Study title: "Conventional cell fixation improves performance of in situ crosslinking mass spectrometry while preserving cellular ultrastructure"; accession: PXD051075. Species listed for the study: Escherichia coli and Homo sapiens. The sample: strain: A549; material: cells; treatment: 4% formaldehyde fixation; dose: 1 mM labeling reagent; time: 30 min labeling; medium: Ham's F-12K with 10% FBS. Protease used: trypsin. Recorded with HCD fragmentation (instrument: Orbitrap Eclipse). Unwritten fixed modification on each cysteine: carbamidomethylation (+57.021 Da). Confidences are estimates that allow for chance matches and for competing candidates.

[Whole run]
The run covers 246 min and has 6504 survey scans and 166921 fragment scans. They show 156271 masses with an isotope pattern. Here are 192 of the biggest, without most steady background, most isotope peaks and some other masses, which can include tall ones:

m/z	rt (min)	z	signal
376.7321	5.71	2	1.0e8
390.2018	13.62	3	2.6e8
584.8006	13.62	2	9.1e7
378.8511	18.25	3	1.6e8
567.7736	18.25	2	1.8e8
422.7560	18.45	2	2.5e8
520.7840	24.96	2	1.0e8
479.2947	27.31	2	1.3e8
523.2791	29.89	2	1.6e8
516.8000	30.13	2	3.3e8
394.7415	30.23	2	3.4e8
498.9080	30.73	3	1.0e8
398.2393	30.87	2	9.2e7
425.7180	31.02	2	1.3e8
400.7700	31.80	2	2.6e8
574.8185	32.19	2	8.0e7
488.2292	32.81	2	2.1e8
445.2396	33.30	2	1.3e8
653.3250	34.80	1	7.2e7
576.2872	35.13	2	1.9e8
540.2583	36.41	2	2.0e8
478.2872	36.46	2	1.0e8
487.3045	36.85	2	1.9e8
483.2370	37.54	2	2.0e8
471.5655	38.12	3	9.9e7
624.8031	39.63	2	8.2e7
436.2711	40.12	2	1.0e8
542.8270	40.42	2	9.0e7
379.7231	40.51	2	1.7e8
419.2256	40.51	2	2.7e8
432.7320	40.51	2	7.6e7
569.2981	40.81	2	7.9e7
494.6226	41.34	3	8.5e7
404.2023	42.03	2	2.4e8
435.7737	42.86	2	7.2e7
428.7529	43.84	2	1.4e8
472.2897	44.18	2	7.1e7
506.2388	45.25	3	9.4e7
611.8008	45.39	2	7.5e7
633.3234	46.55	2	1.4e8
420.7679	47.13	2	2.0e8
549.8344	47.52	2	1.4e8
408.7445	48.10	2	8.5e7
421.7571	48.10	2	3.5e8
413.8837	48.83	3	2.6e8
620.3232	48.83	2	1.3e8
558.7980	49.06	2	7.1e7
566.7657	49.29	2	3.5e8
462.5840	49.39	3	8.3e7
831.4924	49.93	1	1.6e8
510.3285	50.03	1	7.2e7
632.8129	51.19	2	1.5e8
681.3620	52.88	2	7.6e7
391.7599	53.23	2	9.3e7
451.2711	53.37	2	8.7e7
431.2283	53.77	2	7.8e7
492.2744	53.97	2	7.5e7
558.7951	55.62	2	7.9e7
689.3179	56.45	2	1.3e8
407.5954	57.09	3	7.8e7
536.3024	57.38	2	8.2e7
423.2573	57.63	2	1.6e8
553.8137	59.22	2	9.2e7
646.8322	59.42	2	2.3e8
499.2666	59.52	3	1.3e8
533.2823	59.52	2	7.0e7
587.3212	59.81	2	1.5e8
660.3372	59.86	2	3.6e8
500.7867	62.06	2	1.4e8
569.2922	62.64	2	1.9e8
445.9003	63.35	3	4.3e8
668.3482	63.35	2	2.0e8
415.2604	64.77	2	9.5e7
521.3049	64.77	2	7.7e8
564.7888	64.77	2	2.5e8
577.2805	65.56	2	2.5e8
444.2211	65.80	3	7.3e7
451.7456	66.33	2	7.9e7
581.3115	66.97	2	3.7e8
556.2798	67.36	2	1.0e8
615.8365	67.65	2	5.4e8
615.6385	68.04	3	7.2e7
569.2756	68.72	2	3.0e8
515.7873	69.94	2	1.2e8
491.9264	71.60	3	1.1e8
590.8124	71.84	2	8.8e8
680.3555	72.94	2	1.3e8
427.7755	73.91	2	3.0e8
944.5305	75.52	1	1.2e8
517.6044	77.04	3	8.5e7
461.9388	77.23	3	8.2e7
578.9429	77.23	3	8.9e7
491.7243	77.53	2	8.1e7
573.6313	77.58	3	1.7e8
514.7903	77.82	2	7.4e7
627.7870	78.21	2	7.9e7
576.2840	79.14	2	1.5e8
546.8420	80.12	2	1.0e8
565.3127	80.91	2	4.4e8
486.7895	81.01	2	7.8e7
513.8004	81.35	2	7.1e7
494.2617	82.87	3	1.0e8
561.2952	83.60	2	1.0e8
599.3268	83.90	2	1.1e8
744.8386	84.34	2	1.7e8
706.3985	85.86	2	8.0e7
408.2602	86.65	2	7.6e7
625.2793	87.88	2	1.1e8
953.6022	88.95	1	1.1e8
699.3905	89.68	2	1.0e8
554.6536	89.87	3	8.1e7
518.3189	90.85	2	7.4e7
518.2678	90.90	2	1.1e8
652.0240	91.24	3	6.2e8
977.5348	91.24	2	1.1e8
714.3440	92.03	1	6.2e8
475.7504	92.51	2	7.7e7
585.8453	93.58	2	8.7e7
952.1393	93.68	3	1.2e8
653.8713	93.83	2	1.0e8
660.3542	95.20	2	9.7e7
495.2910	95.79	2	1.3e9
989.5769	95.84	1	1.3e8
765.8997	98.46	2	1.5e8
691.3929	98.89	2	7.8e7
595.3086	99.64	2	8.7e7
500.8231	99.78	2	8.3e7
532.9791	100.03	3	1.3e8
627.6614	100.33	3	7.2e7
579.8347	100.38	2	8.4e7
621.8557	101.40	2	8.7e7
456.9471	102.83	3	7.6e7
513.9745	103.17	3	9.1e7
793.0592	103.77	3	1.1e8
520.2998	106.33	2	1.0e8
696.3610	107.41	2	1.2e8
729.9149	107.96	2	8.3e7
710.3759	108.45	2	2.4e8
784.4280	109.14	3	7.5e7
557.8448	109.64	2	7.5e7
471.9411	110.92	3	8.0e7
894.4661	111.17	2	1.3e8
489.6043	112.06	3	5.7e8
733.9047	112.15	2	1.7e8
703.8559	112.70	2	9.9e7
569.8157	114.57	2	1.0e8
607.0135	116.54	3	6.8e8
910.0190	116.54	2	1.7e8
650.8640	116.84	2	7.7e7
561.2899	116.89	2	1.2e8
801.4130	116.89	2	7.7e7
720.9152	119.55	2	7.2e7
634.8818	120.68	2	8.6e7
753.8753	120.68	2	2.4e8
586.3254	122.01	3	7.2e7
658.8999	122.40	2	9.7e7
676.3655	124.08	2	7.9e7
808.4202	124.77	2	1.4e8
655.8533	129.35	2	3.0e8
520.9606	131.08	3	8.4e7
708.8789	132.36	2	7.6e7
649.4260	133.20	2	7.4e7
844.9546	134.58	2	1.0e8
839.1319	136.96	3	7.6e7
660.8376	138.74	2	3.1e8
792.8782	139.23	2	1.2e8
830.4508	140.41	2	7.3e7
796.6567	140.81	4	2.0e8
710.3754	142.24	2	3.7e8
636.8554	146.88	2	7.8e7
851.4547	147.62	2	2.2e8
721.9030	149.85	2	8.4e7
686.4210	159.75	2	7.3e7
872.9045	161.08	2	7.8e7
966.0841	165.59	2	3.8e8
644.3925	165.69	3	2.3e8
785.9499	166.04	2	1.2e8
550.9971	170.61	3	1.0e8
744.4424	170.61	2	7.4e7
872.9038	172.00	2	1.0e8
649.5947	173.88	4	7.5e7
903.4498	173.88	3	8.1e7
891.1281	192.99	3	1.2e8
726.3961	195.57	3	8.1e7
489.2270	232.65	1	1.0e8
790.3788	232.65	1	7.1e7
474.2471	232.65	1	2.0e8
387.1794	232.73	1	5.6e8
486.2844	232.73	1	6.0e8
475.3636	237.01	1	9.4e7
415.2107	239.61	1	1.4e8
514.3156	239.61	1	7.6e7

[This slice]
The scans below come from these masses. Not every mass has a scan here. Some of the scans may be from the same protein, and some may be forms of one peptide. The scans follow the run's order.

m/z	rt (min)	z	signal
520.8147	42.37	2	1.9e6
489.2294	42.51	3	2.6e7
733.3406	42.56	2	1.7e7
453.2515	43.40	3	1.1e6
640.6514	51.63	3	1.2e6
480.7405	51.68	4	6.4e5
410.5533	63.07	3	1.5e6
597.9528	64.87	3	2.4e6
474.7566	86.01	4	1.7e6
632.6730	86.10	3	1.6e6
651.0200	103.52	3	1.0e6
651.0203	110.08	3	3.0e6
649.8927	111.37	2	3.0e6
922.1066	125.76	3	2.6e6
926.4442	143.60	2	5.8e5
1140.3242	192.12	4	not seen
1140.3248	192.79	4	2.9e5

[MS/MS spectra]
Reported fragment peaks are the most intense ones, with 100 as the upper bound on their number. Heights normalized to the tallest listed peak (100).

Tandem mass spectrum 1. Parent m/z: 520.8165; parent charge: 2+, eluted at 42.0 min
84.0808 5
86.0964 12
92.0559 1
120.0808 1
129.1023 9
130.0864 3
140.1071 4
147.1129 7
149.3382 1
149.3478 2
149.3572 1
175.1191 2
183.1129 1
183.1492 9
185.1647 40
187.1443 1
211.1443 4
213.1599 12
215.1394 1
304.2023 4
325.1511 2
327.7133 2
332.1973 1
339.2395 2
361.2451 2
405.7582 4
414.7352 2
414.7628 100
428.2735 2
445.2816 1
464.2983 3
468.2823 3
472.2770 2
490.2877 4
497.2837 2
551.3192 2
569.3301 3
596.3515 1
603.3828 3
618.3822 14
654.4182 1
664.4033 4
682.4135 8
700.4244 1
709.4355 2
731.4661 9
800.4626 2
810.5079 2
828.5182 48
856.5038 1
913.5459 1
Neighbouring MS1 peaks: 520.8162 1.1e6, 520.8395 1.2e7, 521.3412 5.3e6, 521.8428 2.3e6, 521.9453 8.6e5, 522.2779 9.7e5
Interpreted peaks:
| m/z | ion |
|---|---|
| 84.0808 | K-NH3 immonium |
| 86.0964 | L/I immonium |
| 120.0808 | F immonium |
| 129.1023 | y1-H2O |
| 130.0864 | y1-NH3 |
| 147.1129 | y1 |
| 304.2023 | a2 |
| 332.1973 | b2 |
| 445.2816 | b3 |
| 497.2837 | y4 |
| 596.3515 | y5 |
| 709.4355 | y6 |
| 856.5038 | y7 |
Best candidate: K[Propionyl]FLVHNVK (0.40)

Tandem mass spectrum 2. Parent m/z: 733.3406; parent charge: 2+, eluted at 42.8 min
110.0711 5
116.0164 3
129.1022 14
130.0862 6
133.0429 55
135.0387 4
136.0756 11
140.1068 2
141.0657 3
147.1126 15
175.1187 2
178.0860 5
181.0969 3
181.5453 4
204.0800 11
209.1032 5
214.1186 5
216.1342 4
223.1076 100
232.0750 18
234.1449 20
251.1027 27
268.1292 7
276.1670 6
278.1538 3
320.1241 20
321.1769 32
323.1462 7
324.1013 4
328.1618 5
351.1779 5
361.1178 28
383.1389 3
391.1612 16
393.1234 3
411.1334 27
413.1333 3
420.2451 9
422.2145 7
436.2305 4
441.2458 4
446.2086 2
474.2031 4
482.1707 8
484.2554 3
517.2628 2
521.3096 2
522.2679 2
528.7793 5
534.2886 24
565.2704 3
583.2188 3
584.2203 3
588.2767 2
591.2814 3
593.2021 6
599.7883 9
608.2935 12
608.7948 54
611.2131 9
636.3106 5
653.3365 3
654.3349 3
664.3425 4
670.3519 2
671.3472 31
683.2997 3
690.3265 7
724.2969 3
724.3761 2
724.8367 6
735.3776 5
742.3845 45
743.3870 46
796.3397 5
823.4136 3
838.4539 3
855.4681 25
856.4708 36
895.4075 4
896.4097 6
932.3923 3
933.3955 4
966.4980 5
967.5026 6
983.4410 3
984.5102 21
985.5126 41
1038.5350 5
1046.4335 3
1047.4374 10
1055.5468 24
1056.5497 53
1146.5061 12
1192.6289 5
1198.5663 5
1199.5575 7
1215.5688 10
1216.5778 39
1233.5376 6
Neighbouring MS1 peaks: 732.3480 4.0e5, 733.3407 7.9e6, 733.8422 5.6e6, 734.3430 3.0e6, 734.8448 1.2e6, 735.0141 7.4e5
Interpreted peaks:
| m/z | ion |
|---|---|
| 110.0711 | H immonium |
| 129.1022 | y1-H2O |
| 130.0862 | y1-NH3 |
| 133.0429 | C(cam) immonium |
| 136.0756 | Y immonium |
| 147.1126 | y1 |
| 204.0800 | internal CA-CO |
| 209.1032 | internal AH |
| 214.1186 | internal NV |
| 216.1342 | y2-H2O |
| 223.1076 | a2 |
| 232.0750 | internal CA |
| 234.1449 | y2 |
| 251.1027 | b2 |
| 321.1769 | y3 |
| 323.1462 | internal AHN |
| 324.1013 | internal YC |
| 351.1779 | internal HNV |
| 361.1178 | internal CAE |
| 383.1389 | a3 |
| 393.1234 | b3-H2O |
| 411.1334 | b3 |
| 420.2451 | y4 |
| 422.2145 | internal AHNV |
| 436.2305 | internal IAHN |
| 474.2031 | internal CAEI |
| 482.1707 | b4 |
| 517.2628 | y5-NH3 |
| 534.2886 | y5 |
| 583.2188 | a5 |
| 593.2021 | b5-H2O |
| 608.2935 | y11++ |
| 611.2131 | b5 |
| 653.3365 | y6-H2O |
| 671.3472 | y6 |
| 724.2969 | b6 |
| 724.3761 | y7-H2O |
| 742.3845 | y7 |
| 855.4681 | y8 |
| 932.3923 | b8 |
| 966.4980 | y9-H2O |
| 984.5102 | y9 |
| 1046.4335 | b9 |
| 1055.5468 | y10 |
| 1215.5688 | y11 |
Best candidate: SYCAEIAHNVSSK (0.99)

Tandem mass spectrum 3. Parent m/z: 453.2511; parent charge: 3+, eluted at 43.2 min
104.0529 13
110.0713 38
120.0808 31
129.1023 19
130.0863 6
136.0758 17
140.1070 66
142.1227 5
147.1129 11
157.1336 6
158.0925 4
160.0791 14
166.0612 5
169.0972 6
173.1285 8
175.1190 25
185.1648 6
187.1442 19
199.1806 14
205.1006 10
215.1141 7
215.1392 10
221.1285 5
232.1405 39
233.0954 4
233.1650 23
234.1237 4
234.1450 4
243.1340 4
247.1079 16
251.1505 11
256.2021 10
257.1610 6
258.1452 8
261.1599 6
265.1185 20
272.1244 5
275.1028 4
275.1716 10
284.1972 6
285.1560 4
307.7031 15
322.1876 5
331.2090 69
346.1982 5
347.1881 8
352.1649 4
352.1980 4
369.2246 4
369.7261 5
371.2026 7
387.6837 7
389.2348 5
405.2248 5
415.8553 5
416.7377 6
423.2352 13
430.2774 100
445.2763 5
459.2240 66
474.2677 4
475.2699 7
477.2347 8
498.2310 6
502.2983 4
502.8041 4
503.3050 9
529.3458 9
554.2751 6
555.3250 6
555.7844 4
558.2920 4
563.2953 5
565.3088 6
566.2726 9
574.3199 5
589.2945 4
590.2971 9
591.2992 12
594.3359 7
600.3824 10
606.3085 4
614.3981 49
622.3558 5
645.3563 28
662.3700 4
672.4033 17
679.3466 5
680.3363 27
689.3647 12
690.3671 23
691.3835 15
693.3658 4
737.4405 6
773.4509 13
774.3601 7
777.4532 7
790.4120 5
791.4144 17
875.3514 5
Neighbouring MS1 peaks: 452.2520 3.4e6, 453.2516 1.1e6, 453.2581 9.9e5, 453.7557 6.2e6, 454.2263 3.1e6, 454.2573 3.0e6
Interpreted peaks:
| m/z | ion |
|---|---|
| 104.0529 | M immonium |
| 110.0713 | H immonium |
| 120.0808 | F immonium |
| 129.1023 | y1-H2O |
| 130.0863 | y1-NH3 |
| 147.1129 | y1 |
| 346.1982 | y6++ |
| 405.2248 | b3-H2O |
| 423.2352 | b3 |
| 554.2751 | b4 |
| 594.3359 | y5 |
| 691.3835 | y6 |
Best candidate: TK[Propionyl]HMLPSGFRK (0.40)

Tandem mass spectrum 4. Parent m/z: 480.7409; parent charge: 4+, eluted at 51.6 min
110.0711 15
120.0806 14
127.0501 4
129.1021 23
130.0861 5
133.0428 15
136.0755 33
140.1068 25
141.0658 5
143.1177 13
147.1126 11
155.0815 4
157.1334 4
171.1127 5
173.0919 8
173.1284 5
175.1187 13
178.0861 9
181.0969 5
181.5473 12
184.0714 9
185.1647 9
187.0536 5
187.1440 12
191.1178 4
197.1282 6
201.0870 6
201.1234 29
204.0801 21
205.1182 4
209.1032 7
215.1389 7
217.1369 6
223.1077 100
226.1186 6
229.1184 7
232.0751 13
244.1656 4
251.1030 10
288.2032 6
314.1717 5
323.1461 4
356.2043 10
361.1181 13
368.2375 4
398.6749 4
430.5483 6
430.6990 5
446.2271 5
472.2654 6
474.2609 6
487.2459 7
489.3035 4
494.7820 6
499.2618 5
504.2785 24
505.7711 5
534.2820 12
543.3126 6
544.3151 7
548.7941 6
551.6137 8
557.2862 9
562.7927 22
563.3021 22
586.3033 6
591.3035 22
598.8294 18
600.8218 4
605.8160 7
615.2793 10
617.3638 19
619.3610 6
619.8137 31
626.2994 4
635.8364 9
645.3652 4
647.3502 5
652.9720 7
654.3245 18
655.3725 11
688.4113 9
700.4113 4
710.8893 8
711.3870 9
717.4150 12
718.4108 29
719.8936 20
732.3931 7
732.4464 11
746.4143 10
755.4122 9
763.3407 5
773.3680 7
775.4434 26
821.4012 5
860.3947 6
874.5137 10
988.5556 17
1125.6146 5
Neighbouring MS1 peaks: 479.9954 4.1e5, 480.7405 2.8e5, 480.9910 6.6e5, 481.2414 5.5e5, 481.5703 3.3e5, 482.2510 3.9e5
Against scan 2, the neutral mass is about 454.27 Da heavier. Shared peaks include that scan's b2 and y1. Moved by the same mass: that scan's y2 to 688.4113 (y5 here), y3 to 775.4434 (y6 here), y4 to 874.5137 (y7 here), y5 to 988.5556 (y8 here), y6 to 1125.6146 (y9 here).
Interpreted peaks:
| m/z | ion |
|---|---|
| 110.0711 | H immonium |
| 129.1021 | y1-H2O |
| 130.0861 | y1-NH3 |
| 133.0428 | C(cam) immonium |
| 136.0755 | Y immonium |
| 147.1126 | y1 |
| 223.1077 | a2 |
| 251.1030 | b2 |
| 314.1717 | internal AEI |
| 323.1461 | internal AHN |
| 361.1181 | internal CAE |
| 494.7820 | y8++ |
| 557.2862 | y14+++ |
| 598.8294 | y10++ |
| 655.3725 | y11++ |
| 688.4113 | y5 |
| 710.8893 | y12-H2O++ |
| 711.3870 | y12-NH3++ |
| 719.8936 | y12++ |
| 755.4122 | y13++ |
| 775.4434 | y6 |
| 874.5137 | y7 |
| 988.5556 | y8 |
| 1125.6146 | y9 |
Best candidate: SYCAEIAHNVSSK[Propionyl]NRK (0.85)

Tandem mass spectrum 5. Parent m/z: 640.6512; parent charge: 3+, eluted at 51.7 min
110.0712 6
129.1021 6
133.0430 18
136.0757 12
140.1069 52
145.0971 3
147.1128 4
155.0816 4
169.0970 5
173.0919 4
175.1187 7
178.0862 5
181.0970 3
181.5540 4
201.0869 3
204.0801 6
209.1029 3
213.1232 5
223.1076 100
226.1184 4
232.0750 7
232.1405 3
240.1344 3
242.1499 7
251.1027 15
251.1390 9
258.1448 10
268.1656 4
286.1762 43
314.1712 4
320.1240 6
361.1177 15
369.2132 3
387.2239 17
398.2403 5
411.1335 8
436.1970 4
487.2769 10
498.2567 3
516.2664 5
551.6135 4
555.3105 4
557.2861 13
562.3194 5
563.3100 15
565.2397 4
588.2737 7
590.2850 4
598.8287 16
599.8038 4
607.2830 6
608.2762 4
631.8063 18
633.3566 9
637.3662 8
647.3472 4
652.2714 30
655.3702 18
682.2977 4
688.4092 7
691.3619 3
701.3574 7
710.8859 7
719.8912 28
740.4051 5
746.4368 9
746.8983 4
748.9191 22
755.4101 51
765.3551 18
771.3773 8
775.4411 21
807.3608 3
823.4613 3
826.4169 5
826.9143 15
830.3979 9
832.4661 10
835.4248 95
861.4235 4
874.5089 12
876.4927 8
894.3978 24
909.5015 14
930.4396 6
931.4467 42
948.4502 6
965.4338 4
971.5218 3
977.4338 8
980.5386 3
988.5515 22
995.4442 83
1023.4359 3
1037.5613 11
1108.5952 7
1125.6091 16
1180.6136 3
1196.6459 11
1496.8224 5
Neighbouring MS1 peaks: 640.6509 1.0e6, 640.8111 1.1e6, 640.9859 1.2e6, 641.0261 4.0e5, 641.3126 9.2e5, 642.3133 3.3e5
Same neutral mass as scan 4, in a different charge state and at about the same time. The peaks in common include that scan's y7, y8, y9, y10++, y11++, y12++, y13++ and y14+++.
Interpreted peaks:
| m/z | ion |
|---|---|
| 110.0712 | H immonium |
| 129.1021 | y1-H2O |
| 133.0430 | C(cam) immonium |
| 136.0757 | Y immonium |
| 147.1128 | y1 |
| 173.0919 | internal AE-CO |
| 201.0869 | internal AE |
| 204.0801 | internal CA-CO |
| 209.1029 | internal AH |
| 223.1076 | a2 |
| 232.0750 | internal CA |
| 251.1027 | b2 |
| 314.1712 | internal AEI |
| 361.1177 | internal CAE |
| 411.1335 | b3 |
| 557.2861 | y14+++ |
| 563.3100 | y9++ |
| 598.8287 | y10++ |
| 655.3702 | y11++ |
| 688.4092 | y5 |
| 710.8859 | y12-H2O++ |
| 719.8912 | y12++ |
| 746.8983 | y13-NH3++ |
| 755.4101 | y13++ |
| 775.4411 | y6 |
| 826.4169 | y14-H2O++ |
| 826.9143 | y14-NH3++ |
| 835.4248 | y14++ |
| 874.5089 | y7 |
| 971.5218 | y8-NH3 |
| 988.5515 | y8 |
| 1108.5952 | y9-NH3 |
| 1125.6091 | y9 |
| 1196.6459 | y10 |
Best candidate: SYCAEIAHNVSSK[Propionyl]NRK (0.80)

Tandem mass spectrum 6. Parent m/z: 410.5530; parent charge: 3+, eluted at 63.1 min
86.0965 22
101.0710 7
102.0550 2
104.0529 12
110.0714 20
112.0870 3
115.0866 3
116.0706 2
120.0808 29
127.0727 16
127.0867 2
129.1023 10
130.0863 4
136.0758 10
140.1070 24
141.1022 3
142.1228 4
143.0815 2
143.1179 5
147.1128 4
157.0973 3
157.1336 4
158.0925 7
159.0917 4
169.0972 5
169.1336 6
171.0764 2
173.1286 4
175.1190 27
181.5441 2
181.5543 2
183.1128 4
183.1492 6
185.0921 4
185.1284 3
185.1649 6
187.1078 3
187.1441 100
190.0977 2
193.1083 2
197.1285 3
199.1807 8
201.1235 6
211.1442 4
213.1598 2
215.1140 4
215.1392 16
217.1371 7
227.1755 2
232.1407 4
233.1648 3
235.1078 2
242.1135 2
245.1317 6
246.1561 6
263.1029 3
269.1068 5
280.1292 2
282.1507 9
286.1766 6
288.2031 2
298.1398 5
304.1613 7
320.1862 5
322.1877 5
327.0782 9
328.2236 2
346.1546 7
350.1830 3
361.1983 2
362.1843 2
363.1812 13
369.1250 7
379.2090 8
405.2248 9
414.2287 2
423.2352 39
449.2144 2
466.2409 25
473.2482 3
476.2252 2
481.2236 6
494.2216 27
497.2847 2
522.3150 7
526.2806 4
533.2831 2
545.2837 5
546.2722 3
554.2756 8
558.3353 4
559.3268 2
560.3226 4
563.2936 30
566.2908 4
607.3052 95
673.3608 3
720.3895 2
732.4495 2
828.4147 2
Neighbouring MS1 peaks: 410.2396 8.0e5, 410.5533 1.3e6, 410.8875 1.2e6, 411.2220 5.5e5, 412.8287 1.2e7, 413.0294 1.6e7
Interpreted peaks:
| m/z | ion |
|---|---|
| 86.0965 | L/I immonium |
| 104.0529 | M immonium |
| 110.0714 | H immonium |
| 112.0870 | R-NH3 immonium |
| 120.0808 | F immonium |
| 158.0925 | y1-NH3 |
| 175.1190 | y1 |
| 242.1135 | internal PSG |
| 282.1507 | y5++ |
| 286.1766 | b2 |
| 322.1877 | y2 |
| 361.1983 | y3-H2O |
| 362.1843 | y3-NH3 |
| 379.2090 | y3 |
| 405.2248 | b3-H2O |
| 423.2352 | b3 |
| 449.2144 | y4-NH3 |
| 466.2409 | y4 |
| 526.2806 | a4 |
| 545.2837 | y5-H2O |
| 546.2722 | y5-NH3 |
| 554.2756 | b4 |
| 563.2936 | y5 |
Best candidate: TK[Propionyl]HMLPSGFR (0.90)

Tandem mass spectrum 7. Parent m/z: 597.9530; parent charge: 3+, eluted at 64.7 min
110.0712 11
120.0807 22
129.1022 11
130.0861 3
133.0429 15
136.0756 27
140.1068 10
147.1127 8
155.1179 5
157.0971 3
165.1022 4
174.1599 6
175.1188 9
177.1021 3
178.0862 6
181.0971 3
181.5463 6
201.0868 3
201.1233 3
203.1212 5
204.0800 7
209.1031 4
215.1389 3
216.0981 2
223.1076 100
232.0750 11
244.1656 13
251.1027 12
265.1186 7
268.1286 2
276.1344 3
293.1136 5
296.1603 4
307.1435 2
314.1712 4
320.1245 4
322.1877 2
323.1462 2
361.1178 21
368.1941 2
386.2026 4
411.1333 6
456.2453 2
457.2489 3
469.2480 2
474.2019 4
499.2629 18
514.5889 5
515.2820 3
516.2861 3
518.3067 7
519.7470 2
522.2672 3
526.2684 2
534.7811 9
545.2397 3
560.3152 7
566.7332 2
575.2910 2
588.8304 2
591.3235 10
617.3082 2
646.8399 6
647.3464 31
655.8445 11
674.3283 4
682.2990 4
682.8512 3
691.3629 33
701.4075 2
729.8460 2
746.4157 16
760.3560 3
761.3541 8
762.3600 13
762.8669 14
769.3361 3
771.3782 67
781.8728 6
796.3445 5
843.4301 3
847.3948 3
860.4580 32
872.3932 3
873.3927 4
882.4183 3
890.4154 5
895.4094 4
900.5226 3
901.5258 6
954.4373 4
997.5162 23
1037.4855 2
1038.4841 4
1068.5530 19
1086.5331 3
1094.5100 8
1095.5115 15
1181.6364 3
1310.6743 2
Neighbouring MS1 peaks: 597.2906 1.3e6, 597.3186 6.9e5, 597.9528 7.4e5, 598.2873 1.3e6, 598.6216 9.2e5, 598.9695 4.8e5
Against scan 4, this peptide measures about 128.10 Da lighter. Recurring here: scan 4's b2. Moved by the same mass: that scan's y5 to 560.3152 (y4 here), y6 to 647.3464 (y5 here), y7 to 746.4157 (y6 here), y8 to 860.4580 (y7 here), y9 to 997.5162 (y8 here).
Interpreted peaks:
| m/z | ion |
|---|---|
| 110.0712 | H immonium |
| 133.0429 | C(cam) immonium |
| 136.0756 | Y immonium |
| 175.1188 | y1 |
| 201.0868 | internal AE |
| 204.0800 | internal CA-CO |
| 209.1031 | internal AH |
| 223.1076 | a2 |
| 232.0750 | internal CA |
| 251.1027 | b2 |
| 296.1603 | internal AEI-H2O |
| 314.1712 | internal AEI |
| 322.1877 | internal IAH |
| 323.1462 | internal AHN |
| 361.1178 | internal CAE |
| 368.1941 | internal SK[Propionyl]N-H2O |
| 386.2026 | internal SK[Propionyl]N |
| 411.1333 | b3 |
| 474.2019 | internal CAEI |
| 499.2629 | y8++ |
| 514.5889 | y13+++ |
| 526.2684 | y9-NH3++ |
| 534.7811 | y9++ |
| 560.3152 | y4 |
| 591.3235 | y10++ |
| 646.8399 | y11-H2O++ |
| 647.3464 | y5 |
| 655.8445 | y11++ |
| 682.8512 | y12-NH3++ |
| 691.3629 | y12++ |
| 746.4157 | y6 |
| 762.8669 | y13-NH3++ |
| 771.3782 | y13++ |
| 843.4301 | y7-NH3 |
| 860.4580 | y7 |
| 997.5162 | y8 |
| 1068.5530 | y9 |
| 1181.6364 | y10 |
| 1310.6743 | y11 |
Best candidate: SYCAEIAHNVSSK[Propionyl]NR (0.80)

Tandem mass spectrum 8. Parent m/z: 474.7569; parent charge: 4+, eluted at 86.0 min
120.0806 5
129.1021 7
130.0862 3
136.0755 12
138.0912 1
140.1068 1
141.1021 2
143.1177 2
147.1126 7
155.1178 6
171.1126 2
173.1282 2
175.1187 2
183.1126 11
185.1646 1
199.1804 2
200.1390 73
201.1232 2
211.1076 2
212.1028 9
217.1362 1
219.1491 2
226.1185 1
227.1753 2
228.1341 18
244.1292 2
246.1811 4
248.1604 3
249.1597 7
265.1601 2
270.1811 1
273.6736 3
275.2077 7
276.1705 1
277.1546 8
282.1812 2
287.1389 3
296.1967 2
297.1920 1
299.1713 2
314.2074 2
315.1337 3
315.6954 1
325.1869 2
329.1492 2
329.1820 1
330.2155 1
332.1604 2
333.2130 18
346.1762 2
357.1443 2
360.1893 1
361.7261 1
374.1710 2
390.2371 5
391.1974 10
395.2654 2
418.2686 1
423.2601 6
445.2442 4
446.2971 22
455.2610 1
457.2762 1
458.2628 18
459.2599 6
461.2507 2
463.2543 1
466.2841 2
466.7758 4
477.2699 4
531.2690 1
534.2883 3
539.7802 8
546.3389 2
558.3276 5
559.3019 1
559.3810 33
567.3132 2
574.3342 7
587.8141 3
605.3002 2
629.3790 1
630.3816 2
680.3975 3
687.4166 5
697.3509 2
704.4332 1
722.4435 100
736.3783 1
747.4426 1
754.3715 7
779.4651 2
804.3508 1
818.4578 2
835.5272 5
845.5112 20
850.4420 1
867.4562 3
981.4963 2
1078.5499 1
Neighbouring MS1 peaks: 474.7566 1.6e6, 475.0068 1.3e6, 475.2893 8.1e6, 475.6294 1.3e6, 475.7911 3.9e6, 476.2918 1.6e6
Interpreted peaks:
| m/z | ion |
|---|---|
| 120.0806 | F immonium |
| 129.1021 | y1-H2O |
| 130.0862 | y1-NH3 |
| 136.0755 | Y immonium |
| 147.1126 | y1 |
| 275.2077 | y2 |
| 276.1705 | b2 |
| 360.1893 | y10+++ |
| 390.2371 | y3 |
| 458.2628 | b8++ |
| 459.2599 | y4-H2O |
| 461.2507 | b4 |
| 477.2699 | y4 |
| 531.2690 | y10-NH3++ |
| 534.2883 | y5 |
| 539.7802 | y10++ |
| 546.3389 | a5 |
| 574.3342 | b5 |
| 605.3002 | y11++ |
| 687.4166 | b6 |
| 697.3509 | y6 |
| 754.3715 | y7 |
| 818.4578 | b7 |
| 867.4562 | y8 |
| 981.4963 | y9 |
| 1078.5499 | y10 |
Best candidate: FKGQILMPNIGYGSN[Deamidated]KK (0.98)

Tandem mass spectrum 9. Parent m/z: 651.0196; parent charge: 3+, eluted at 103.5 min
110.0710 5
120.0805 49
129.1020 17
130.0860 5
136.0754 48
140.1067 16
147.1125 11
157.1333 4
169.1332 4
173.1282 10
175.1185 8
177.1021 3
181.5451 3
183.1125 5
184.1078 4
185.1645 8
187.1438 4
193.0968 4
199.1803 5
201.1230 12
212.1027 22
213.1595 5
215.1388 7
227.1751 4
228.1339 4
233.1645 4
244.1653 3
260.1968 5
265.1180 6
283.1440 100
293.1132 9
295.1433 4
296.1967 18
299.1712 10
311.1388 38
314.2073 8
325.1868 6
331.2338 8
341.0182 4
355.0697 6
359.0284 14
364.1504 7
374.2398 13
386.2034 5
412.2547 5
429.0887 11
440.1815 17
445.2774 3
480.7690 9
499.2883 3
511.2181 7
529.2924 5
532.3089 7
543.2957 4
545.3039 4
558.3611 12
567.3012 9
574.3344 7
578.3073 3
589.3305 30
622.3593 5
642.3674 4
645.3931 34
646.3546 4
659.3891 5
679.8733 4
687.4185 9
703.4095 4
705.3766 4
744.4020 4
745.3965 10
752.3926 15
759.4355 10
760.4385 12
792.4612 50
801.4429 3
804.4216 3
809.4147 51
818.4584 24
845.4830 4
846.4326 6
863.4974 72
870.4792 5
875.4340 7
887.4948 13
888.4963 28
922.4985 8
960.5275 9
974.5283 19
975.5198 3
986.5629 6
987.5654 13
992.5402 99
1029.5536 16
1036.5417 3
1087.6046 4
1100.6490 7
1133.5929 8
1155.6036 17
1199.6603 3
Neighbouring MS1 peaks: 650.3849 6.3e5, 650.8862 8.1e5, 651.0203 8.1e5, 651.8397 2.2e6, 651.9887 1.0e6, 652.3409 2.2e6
Compared with scan 8, the neutral mass is about 55.04 Da heavier. Recurring here: scan 8's b5, b6, b7 and y1. Moved by the same mass: scan 8's y3 to 445.2774, y4 to 532.3089, y5 to 589.3305, y6 to 752.3926, y7 to 809.4147.
Interpreted peaks:
| m/z | ion |
|---|---|
| 120.0805 | F immonium |
| 129.1020 | y1-H2O |
| 130.0860 | y1-NH3 |
| 136.0754 | Y immonium |
| 147.1125 | y1 |
| 299.1712 | internal GQI |
| 314.2073 | y2-NH3 |
| 325.1868 | internal PNI |
| 331.2338 | y2 |
| 386.2034 | internal SNK[Propionyl] |
| 412.2547 | internal GQIL |
| 445.2774 | y3 |
| 532.3089 | y4 |
| 567.3012 | y10++ |
| 574.3344 | b5 |
| 589.3305 | y5 |
| 687.4185 | b6 |
| 752.3926 | y6 |
| 809.4147 | y7 |
| 818.4584 | b7 |
| 922.4985 | y8 |
| 1029.5536 | b9 |
| 1036.5417 | y9 |
| 1133.5929 | y10 |
| 1199.6603 | b11 |
Best candidate: FKGQILMPNIGYGSNK[Propionyl]K (0.90)

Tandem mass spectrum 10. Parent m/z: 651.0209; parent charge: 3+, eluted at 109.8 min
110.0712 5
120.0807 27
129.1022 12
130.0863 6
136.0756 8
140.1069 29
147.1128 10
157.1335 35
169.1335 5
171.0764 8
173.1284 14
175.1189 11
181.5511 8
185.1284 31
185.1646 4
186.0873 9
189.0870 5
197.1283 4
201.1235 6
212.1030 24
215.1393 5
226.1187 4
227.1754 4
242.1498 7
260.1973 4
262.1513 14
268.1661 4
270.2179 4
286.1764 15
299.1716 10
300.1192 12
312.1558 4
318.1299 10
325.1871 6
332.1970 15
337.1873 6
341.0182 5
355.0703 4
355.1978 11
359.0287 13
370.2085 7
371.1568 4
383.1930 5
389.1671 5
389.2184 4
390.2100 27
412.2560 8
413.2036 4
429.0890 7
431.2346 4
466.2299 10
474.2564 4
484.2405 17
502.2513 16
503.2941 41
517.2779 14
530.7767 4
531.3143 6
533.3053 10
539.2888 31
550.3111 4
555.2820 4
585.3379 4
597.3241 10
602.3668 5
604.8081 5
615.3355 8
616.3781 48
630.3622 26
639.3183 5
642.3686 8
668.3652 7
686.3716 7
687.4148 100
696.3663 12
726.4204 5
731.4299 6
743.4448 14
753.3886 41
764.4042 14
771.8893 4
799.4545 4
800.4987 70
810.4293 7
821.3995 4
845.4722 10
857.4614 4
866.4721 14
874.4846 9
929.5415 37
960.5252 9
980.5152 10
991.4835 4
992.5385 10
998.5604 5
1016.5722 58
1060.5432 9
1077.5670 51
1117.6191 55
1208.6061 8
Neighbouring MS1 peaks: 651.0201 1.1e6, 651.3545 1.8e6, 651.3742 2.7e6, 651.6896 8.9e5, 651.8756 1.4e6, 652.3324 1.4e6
Interpreted peaks:
| m/z | ion |
|---|---|
| 120.0807 | F immonium |
| 129.1022 | y1-H2O |
| 130.0863 | y1-NH3 |
| 136.0756 | Y immonium |
| 147.1128 | y1 |
| 299.1716 | internal GQI |
| 325.1871 | internal PNI |
| 332.1970 | b2 |
| 370.2085 | internal K[Propionyl]GQ |
| 389.2184 | b3 |
| 412.2560 | internal GQIL |
| 517.2779 | b4 |
| 530.7767 | y10-NH3++ |
| 533.3053 | y5 |
| 539.2888 | y10++ |
| 602.3668 | a5 |
| 604.8081 | y11++ |
| 630.3622 | b5 |
| 696.3663 | y6 |
| 726.4204 | b6-NH3 |
| 743.4448 | b6 |
| 753.3886 | y7 |
| 810.4293 | y15++ |
| 857.4614 | b7-NH3 |
| 866.4721 | y8 |
| 874.4846 | b7 |
| 980.5152 | y9 |
| 1060.5432 | y10-NH3 |
| 1077.5670 | y10 |
| 1208.6061 | y11 |
Best candidate: FK[Propionyl]GQILMPNIGYGSNKK (0.85)

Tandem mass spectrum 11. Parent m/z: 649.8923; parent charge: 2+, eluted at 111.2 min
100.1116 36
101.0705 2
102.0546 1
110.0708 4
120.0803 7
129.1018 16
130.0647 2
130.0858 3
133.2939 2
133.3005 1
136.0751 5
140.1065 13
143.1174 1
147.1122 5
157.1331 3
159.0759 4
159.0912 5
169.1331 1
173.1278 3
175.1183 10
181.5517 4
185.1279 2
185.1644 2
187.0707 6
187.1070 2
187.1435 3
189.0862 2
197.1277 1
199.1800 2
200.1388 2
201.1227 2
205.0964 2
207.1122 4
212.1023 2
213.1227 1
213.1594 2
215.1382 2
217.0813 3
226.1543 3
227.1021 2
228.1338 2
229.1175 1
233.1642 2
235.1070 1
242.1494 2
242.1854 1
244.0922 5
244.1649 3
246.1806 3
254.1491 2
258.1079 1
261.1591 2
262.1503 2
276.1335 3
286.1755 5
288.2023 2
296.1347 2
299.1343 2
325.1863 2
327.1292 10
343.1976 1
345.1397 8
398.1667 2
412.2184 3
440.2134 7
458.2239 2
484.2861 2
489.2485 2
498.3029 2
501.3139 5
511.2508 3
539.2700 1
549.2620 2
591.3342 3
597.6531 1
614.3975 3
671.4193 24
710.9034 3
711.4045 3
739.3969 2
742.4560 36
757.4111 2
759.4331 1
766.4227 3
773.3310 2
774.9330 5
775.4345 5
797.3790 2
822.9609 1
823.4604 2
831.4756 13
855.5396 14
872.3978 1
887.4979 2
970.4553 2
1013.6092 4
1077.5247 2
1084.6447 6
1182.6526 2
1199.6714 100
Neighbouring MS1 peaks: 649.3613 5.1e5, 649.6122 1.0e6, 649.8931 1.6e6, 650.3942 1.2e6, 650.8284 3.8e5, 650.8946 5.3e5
Interpreted peaks: nothing assigned
Best candidate: no confident match

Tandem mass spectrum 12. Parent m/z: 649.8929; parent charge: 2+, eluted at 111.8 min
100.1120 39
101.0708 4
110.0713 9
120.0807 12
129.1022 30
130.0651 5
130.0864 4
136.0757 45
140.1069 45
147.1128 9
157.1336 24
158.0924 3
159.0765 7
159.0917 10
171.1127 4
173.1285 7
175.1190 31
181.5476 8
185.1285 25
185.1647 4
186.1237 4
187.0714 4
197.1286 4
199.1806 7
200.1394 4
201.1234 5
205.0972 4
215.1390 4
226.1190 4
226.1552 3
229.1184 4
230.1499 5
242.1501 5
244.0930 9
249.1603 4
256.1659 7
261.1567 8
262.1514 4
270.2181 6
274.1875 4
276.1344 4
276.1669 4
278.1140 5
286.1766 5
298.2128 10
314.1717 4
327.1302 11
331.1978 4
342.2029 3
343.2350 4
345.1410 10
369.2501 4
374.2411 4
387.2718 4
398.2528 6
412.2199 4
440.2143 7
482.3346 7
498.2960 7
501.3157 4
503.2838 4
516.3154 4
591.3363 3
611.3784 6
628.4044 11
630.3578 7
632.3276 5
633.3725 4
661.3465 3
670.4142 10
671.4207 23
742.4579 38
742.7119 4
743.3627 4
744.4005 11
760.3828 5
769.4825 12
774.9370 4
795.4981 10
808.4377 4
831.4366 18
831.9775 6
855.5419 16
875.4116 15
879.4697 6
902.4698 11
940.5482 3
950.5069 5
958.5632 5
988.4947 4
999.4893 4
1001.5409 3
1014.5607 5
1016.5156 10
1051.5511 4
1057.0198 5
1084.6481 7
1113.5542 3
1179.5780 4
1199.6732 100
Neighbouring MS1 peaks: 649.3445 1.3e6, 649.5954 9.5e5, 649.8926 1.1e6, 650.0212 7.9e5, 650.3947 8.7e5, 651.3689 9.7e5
Interpreted peaks: nothing assigned
Best candidate: no peptide assigned

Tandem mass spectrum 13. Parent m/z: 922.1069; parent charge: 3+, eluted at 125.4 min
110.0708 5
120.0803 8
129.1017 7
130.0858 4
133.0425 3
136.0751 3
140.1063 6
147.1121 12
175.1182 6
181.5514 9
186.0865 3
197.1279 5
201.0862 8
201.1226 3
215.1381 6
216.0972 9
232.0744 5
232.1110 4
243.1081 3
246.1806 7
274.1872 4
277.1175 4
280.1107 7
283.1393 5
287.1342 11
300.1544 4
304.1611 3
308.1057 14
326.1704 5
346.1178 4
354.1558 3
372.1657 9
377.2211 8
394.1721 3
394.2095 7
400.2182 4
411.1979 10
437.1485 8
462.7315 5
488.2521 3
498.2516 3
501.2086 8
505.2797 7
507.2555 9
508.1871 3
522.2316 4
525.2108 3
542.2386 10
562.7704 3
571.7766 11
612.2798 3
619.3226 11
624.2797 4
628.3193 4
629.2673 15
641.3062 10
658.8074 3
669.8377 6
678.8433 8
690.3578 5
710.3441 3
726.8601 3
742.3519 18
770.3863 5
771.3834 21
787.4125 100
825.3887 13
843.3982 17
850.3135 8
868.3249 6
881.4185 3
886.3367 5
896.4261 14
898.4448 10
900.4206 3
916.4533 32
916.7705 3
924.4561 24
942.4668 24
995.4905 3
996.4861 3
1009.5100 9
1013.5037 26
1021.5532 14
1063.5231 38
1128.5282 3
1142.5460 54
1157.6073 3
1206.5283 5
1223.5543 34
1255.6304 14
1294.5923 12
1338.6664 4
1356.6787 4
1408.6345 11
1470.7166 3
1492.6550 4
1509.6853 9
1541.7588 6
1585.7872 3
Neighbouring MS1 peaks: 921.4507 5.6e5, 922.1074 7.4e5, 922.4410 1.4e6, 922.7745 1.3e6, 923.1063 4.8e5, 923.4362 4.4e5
Interpreted peaks:
| m/z | ion |
|---|---|
| 110.0708 | H immonium |
| 120.0803 | F immonium |
| 129.1017 | y1-H2O |
| 130.0858 | y1-NH3 |
| 133.0425 | C(cam) immonium |
| 136.0751 | Y immonium |
| 147.1121 | y1 |
| 186.0865 | internal NA |
| 197.1279 | internal LT-H2O |
| 201.0862 | internal AE |
| 201.1226 | internal TV |
| 215.1381 | internal LT |
| 216.0972 | internal TN |
| 232.0744 | internal AC |
| 243.1081 | internal NQ |
| 246.1806 | y2 |
| 277.1175 | internal FE |
| 280.1107 | internal CF-CO |
| 283.1393 | internal PAN |
| 287.1342 | internal TNA |
| 300.1544 | internal VAE |
| 308.1057 | internal CF |
| 346.1178 | internal NAC |
| 354.1558 | b3-H2O |
| 372.1657 | b3 |
| 377.2211 | y3 |
| 394.2095 | y7++ |
| 400.2182 | internal ITNA |
| 411.1979 | internal PANQ |
| 437.1485 | internal CFE |
| 462.7315 | b8-H2O++ |
| 488.2521 | y4-NH3 |
| 498.2516 | b9-H2O++ |
| 501.2086 | b4 |
| 505.2797 | y4 |
| 507.2555 | b9++ |
| 508.1871 | internal ACFE |
| 542.2386 | internal PANQM |
| 562.7704 | b10-H2O++ |
| 571.7766 | b10++ |
| 612.2798 | y10++ |
| 619.3226 | y5 |
| 628.3193 | b11++ |
| 629.2673 | b5 |
| 641.3062 | internal PANQMV |
| 669.8377 | b12-H2O++ |
| 678.8433 | b12++ |
| 690.3578 | y6 |
| 726.8601 | b13-H2O++ |
| 742.3519 | b6 |
| 770.3863 | y7-NH3 |
| 771.3834 | b14++ |
| 787.4125 | y7 |
| 825.3887 | b7-H2O |
| 843.3982 | b7 |
| 898.4448 | y8-H2O |
| 916.4533 | y8 |
| 924.4561 | b8-H2O |
| 942.4668 | b8 |
| 995.4905 | b9-H2O |
| 996.4861 | b9-NH3 |
| 1013.5037 | b9 |
| 1063.5231 | y9 |
| 1142.5460 | b10 |
| 1206.5283 | y10-NH3 |
| 1223.5543 | y10 |
| 1255.6304 | b11 |
| 1294.5923 | y11 |
| 1338.6664 | b12-H2O |
| 1356.6787 | b12 |
| 1408.6345 | y12 |
| 1470.7166 | b13 |
| 1492.6550 | y13-NH3 |
| 1509.6853 | y13 |
| 1541.7588 | b14 |
Best candidate: AYHEQLTVAEITNACFEPANQMVK (0.99)

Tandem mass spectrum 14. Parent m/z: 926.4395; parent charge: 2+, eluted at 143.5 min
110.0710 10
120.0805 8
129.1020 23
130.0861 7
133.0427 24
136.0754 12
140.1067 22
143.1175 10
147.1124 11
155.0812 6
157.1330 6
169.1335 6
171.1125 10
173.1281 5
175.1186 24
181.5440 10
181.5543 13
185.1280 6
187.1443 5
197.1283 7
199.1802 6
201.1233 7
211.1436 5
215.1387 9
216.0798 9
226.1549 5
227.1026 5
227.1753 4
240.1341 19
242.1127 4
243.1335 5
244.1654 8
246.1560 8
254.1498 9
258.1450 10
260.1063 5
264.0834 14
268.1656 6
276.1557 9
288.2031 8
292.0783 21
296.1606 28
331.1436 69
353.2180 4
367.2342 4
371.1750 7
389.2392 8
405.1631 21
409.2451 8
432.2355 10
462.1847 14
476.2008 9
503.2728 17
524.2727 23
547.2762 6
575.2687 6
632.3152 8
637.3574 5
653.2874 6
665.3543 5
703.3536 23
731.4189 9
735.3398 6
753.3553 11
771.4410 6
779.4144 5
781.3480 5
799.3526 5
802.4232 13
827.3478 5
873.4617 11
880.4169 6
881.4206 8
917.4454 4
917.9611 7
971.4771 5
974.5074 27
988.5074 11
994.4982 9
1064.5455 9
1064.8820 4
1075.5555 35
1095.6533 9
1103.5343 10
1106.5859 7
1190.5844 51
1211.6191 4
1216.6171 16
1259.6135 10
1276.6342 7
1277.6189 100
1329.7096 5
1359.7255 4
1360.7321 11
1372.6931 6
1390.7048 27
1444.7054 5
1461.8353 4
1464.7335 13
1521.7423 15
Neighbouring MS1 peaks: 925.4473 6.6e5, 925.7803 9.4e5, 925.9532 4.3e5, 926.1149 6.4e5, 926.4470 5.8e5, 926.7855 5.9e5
Interpreted peaks:
| m/z | ion |
|---|---|
| 133.0427 | C(cam) immonium |
| 143.1175 | a2 |
| 171.1125 | b2 |
| 173.1281 | internal LS-CO |
| 175.1186 | y1 |
| 201.1233 | internal LS |
| 246.1560 | y2 |
| 260.1063 | internal VC |
| 264.0834 | internal CM-CO |
| 292.0783 | internal CM |
| 331.1436 | b3 |
| 405.1631 | internal CML |
| 432.2355 | y3 |
| 462.1847 | b4 |
| 503.2728 | y4 |
| 547.2762 | a5 |
| 575.2687 | b5 |
| 632.3152 | y5 |
| 703.3536 | y6 |
| 802.4232 | y7 |
| 873.4617 | y8 |
| 917.4454 | prec-H2O++ |
| 974.5074 | y9 |
| 1075.5555 | y10 |
| 1190.5844 | y11 |
| 1259.6135 | y12-H2O |
| 1277.6189 | y12 |
| 1372.6931 | y13-H2O |
| 1390.7048 | y13 |
| 1521.7423 | y14 |
Best candidate: AVCMLSN[Deamidated]TTAVAEAWAR (0.99)

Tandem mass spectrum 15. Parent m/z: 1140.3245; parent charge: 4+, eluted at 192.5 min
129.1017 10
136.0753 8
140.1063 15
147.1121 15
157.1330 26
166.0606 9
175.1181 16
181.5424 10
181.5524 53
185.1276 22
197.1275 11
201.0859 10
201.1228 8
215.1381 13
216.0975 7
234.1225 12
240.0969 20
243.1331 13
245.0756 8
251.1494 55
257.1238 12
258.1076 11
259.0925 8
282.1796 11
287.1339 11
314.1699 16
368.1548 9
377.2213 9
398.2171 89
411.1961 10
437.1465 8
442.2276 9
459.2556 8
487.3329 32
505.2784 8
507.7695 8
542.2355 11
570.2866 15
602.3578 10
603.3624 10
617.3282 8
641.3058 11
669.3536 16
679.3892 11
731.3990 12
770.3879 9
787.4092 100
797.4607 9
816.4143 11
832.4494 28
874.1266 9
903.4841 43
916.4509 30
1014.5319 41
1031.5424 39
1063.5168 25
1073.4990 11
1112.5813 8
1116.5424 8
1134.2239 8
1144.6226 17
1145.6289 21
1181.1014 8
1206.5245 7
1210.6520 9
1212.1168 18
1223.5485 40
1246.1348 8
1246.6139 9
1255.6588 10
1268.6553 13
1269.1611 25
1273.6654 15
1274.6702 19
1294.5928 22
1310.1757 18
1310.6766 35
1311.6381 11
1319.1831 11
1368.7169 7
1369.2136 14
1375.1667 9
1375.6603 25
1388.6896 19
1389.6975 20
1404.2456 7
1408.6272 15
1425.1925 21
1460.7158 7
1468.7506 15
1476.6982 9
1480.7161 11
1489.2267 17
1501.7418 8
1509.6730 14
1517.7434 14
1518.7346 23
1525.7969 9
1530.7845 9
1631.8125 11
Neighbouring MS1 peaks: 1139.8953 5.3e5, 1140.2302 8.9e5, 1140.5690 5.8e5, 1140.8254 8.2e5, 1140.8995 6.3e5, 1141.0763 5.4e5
Against scan 13, the neutral mass is about 1793.97 Da heavier. The peaks in common include scan 13's y4, y7, y8, y9, y10, y11, y12 and y13. Moved by the same mass, divided by the ion's charge: that scan's b9++ to 1404.2456 (b25++ here), b10++ to 1468.7506 (b26++ here).
Interpreted peaks:
| m/z | ion |
|---|---|
| 129.1017 | y1-H2O |
| 136.0753 | Y immonium |
| 147.1121 | y1 |
| 251.1494 | b2 |
| 282.1796 | internal PLA |
| 287.1339 | internal TNA |
| 314.1699 | internal AEI |
| 377.2213 | y3 |
| 398.2171 | b3 |
| 411.1961 | internal PANQ |
| 437.1465 | internal CFE |
| 505.2784 | y4 |
| 507.7695 | b9++ |
| 542.2355 | internal PANQM |
| 617.3282 | internal PLATYA |
| 641.3058 | internal PANQMV |
| 679.3892 | b6 |
| 770.3879 | y7-NH3 |
| 787.4092 | y7 |
| 916.4509 | y8 |
| 1014.5319 | b9 |
| 1063.5168 | y9 |
| 1112.5813 | b30+++ |
| 1206.5245 | y10-NH3 |
| 1210.6520 | b11 |
| 1212.1168 | b21++ |
| 1223.5485 | y10 |
| 1268.6553 | b22++ |
| 1269.1611 | b22++ 13C |
| 1294.5928 | y11 |
| 1310.1757 | b23-H2O++ |
| 1310.6766 | b23-NH3++ |
| 1319.1831 | b23++ |
| 1368.7169 | b24++ |
| 1369.2136 | b24++ 13C |
| 1404.2456 | b25++ |
| 1408.6272 | y12 |
| 1468.7506 | b26++ |
| 1509.6730 | y13 |
Best candidate: IHFPLATYAPVISAEK[Propionyl]AYHEQLTVAEITNACFEPANQMVK (0.60)

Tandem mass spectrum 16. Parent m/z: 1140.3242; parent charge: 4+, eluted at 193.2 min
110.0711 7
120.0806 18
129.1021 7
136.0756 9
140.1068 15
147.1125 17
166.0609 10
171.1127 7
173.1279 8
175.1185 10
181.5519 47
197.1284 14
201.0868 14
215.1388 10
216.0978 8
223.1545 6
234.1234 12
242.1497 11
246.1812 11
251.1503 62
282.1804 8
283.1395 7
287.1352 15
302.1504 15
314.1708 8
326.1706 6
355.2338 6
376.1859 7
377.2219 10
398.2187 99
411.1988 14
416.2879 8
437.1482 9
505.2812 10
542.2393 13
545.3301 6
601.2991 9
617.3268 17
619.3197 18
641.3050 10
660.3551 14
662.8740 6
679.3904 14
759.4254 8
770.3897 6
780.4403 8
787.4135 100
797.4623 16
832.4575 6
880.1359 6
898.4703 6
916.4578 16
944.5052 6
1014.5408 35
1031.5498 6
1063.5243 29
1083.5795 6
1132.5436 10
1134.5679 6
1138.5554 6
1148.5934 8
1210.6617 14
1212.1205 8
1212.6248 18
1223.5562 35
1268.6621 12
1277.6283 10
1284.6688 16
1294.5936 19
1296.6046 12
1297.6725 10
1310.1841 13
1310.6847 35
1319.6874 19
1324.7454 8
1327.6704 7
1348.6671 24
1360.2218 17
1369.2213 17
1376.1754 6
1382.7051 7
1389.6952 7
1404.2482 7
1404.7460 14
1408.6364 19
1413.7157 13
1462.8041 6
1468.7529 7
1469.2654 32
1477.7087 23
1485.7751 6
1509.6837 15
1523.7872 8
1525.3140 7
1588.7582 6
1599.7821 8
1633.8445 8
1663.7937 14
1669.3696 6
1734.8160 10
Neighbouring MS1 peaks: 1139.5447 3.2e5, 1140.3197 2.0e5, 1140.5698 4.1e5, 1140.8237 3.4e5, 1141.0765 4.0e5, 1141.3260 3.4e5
Against scan 13, the neutral mass is about 1793.97 Da heavier. Recurring here: scan 13's y5, y7, y8, y9, y10, y11, y12 and y13. Shifted by that mass, divided by the ion's charge: scan 13's b9++ to 1404.2482 (b25++ here), b10++ to 1468.7529 (b26++ here), b11++ to 1525.3140 (b27++ here).
Interpreted peaks:
| m/z | ion |
|---|---|
| 110.0711 | H immonium |
| 120.0806 | F immonium |
| 129.1021 | y1-H2O |
| 136.0756 | Y immonium |
| 147.1125 | y1 |
| 171.1127 | internal VA |
| 197.1284 | internal PV |
| 201.0868 | internal AE |
| 215.1388 | internal LT |
| 216.0978 | internal TN |
| 223.1545 | a2 |
| 242.1497 | internal QL |
| 246.1812 | y2 |
| 251.1503 | b2 |
| 282.1804 | internal PLA |
| 283.1395 | internal PAN |
| 287.1352 | internal TNA |
| 314.1708 | internal EK[Propionyl] |
| 377.2219 | y3 |
| 398.2187 | b3 |
| 411.1988 | internal PANQ |
| 437.1482 | internal CFE |
| 505.2812 | y4 |
| 542.2393 | internal PANQM |
| 617.3268 | internal PLATYA |
| 619.3197 | y5 |
| 641.3050 | internal PANQMV |
| 679.3904 | b6 |
| 770.3897 | y7-NH3 |
| 780.4403 | b7 |
| 787.4135 | y7 |
| 916.4578 | y8 |
| 1014.5408 | b9 |
| 1063.5243 | y9 |
| 1083.5795 | b19++ |
| 1210.6617 | b11 |
| 1212.1205 | b21++ |
| 1212.6248 | b21++ 13C |
| 1223.5562 | y10 |
| 1268.6621 | b22++ |
| 1294.5936 | y11 |
| 1310.1841 | b23-H2O++ |
| 1310.6847 | b23-NH3++ |
| 1360.2218 | b24-NH3++ |
| 1404.2482 | b25++ |
| 1404.7460 | b25++ 13C |
| 1408.6364 | y12 |
| 1468.7529 | b26++ |
| 1509.6837 | y13 |
| 1525.3140 | b27++ |
Best candidate: IHFPLATYAPVISAEK[Propionyl]AYHEQLTVAEITNACFEPANQMVK (0.65)

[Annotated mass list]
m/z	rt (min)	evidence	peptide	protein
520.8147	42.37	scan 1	K[Propionyl]FLVHNVK (only a guess)	RPL32, if the peptide is right
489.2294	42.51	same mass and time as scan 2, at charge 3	SYCAEIAHNVSSK	RPL32
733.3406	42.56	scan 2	SYCAEIAHNVSSK	RPL32
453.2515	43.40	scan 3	TK[Propionyl]HMLPSGFRK (only a guess)	RPL32, if the peptide is right
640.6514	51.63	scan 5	SYCAEIAHNVSSK[Propionyl]NRK (uncertain)	RPL32, if the peptide is right
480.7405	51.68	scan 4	SYCAEIAHNVSSK[Propionyl]NRK	RPL32
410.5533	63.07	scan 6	TK[Propionyl]HMLPSGFR	RPL32
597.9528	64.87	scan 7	SYCAEIAHNVSSK[Propionyl]NR (uncertain)	RPL32, if the peptide is right
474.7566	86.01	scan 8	FKGQILMPNIGYGSN[Deamidated]KK	RPL32
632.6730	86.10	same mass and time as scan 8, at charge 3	FKGQILMPNIGYGSN[Deamidated]KK	RPL32
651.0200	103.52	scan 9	FKGQILMPNIGYGSNK[Propionyl]K	RPL32
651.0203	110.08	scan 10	FK[Propionyl]GQILMPNIGYGSNKK	RPL32
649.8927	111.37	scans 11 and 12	unknown	-
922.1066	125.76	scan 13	AYHEQLTVAEITNACFEPANQMVK	TUBA1C
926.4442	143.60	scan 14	AVCMLSN[Deamidated]TTAVAEAWAR	TUBA1C
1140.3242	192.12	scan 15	IHFPLATYAPVISAEK[Propionyl]AYHEQLTVAEITNACFEPANQMVK (uncertain)	TUBA1C, if the peptide is right
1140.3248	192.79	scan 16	IHFPLATYAPVISAEK[Propionyl]AYHEQLTVAEITNACFEPANQMVK (uncertain)	TUBA1C, if the peptide is right

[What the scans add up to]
- Scans 2, 4, 6, 8, 9 and 10: 4 peptides of Large ribosomal subunit protein eL32 (RPL32, P62910). These scans cover residues 49-75 and 94-109 of its 135 residues. Scans 1, 3, 5 and 7 may belong here too.
- Scans 13 and 14: 2 peptides of Tubulin alpha-1C chain (TUBA1C, Q9BQE3). These scans cover residues 281-304 and 374-390 of its 449 residues. Scans 15 and 16 may belong here too.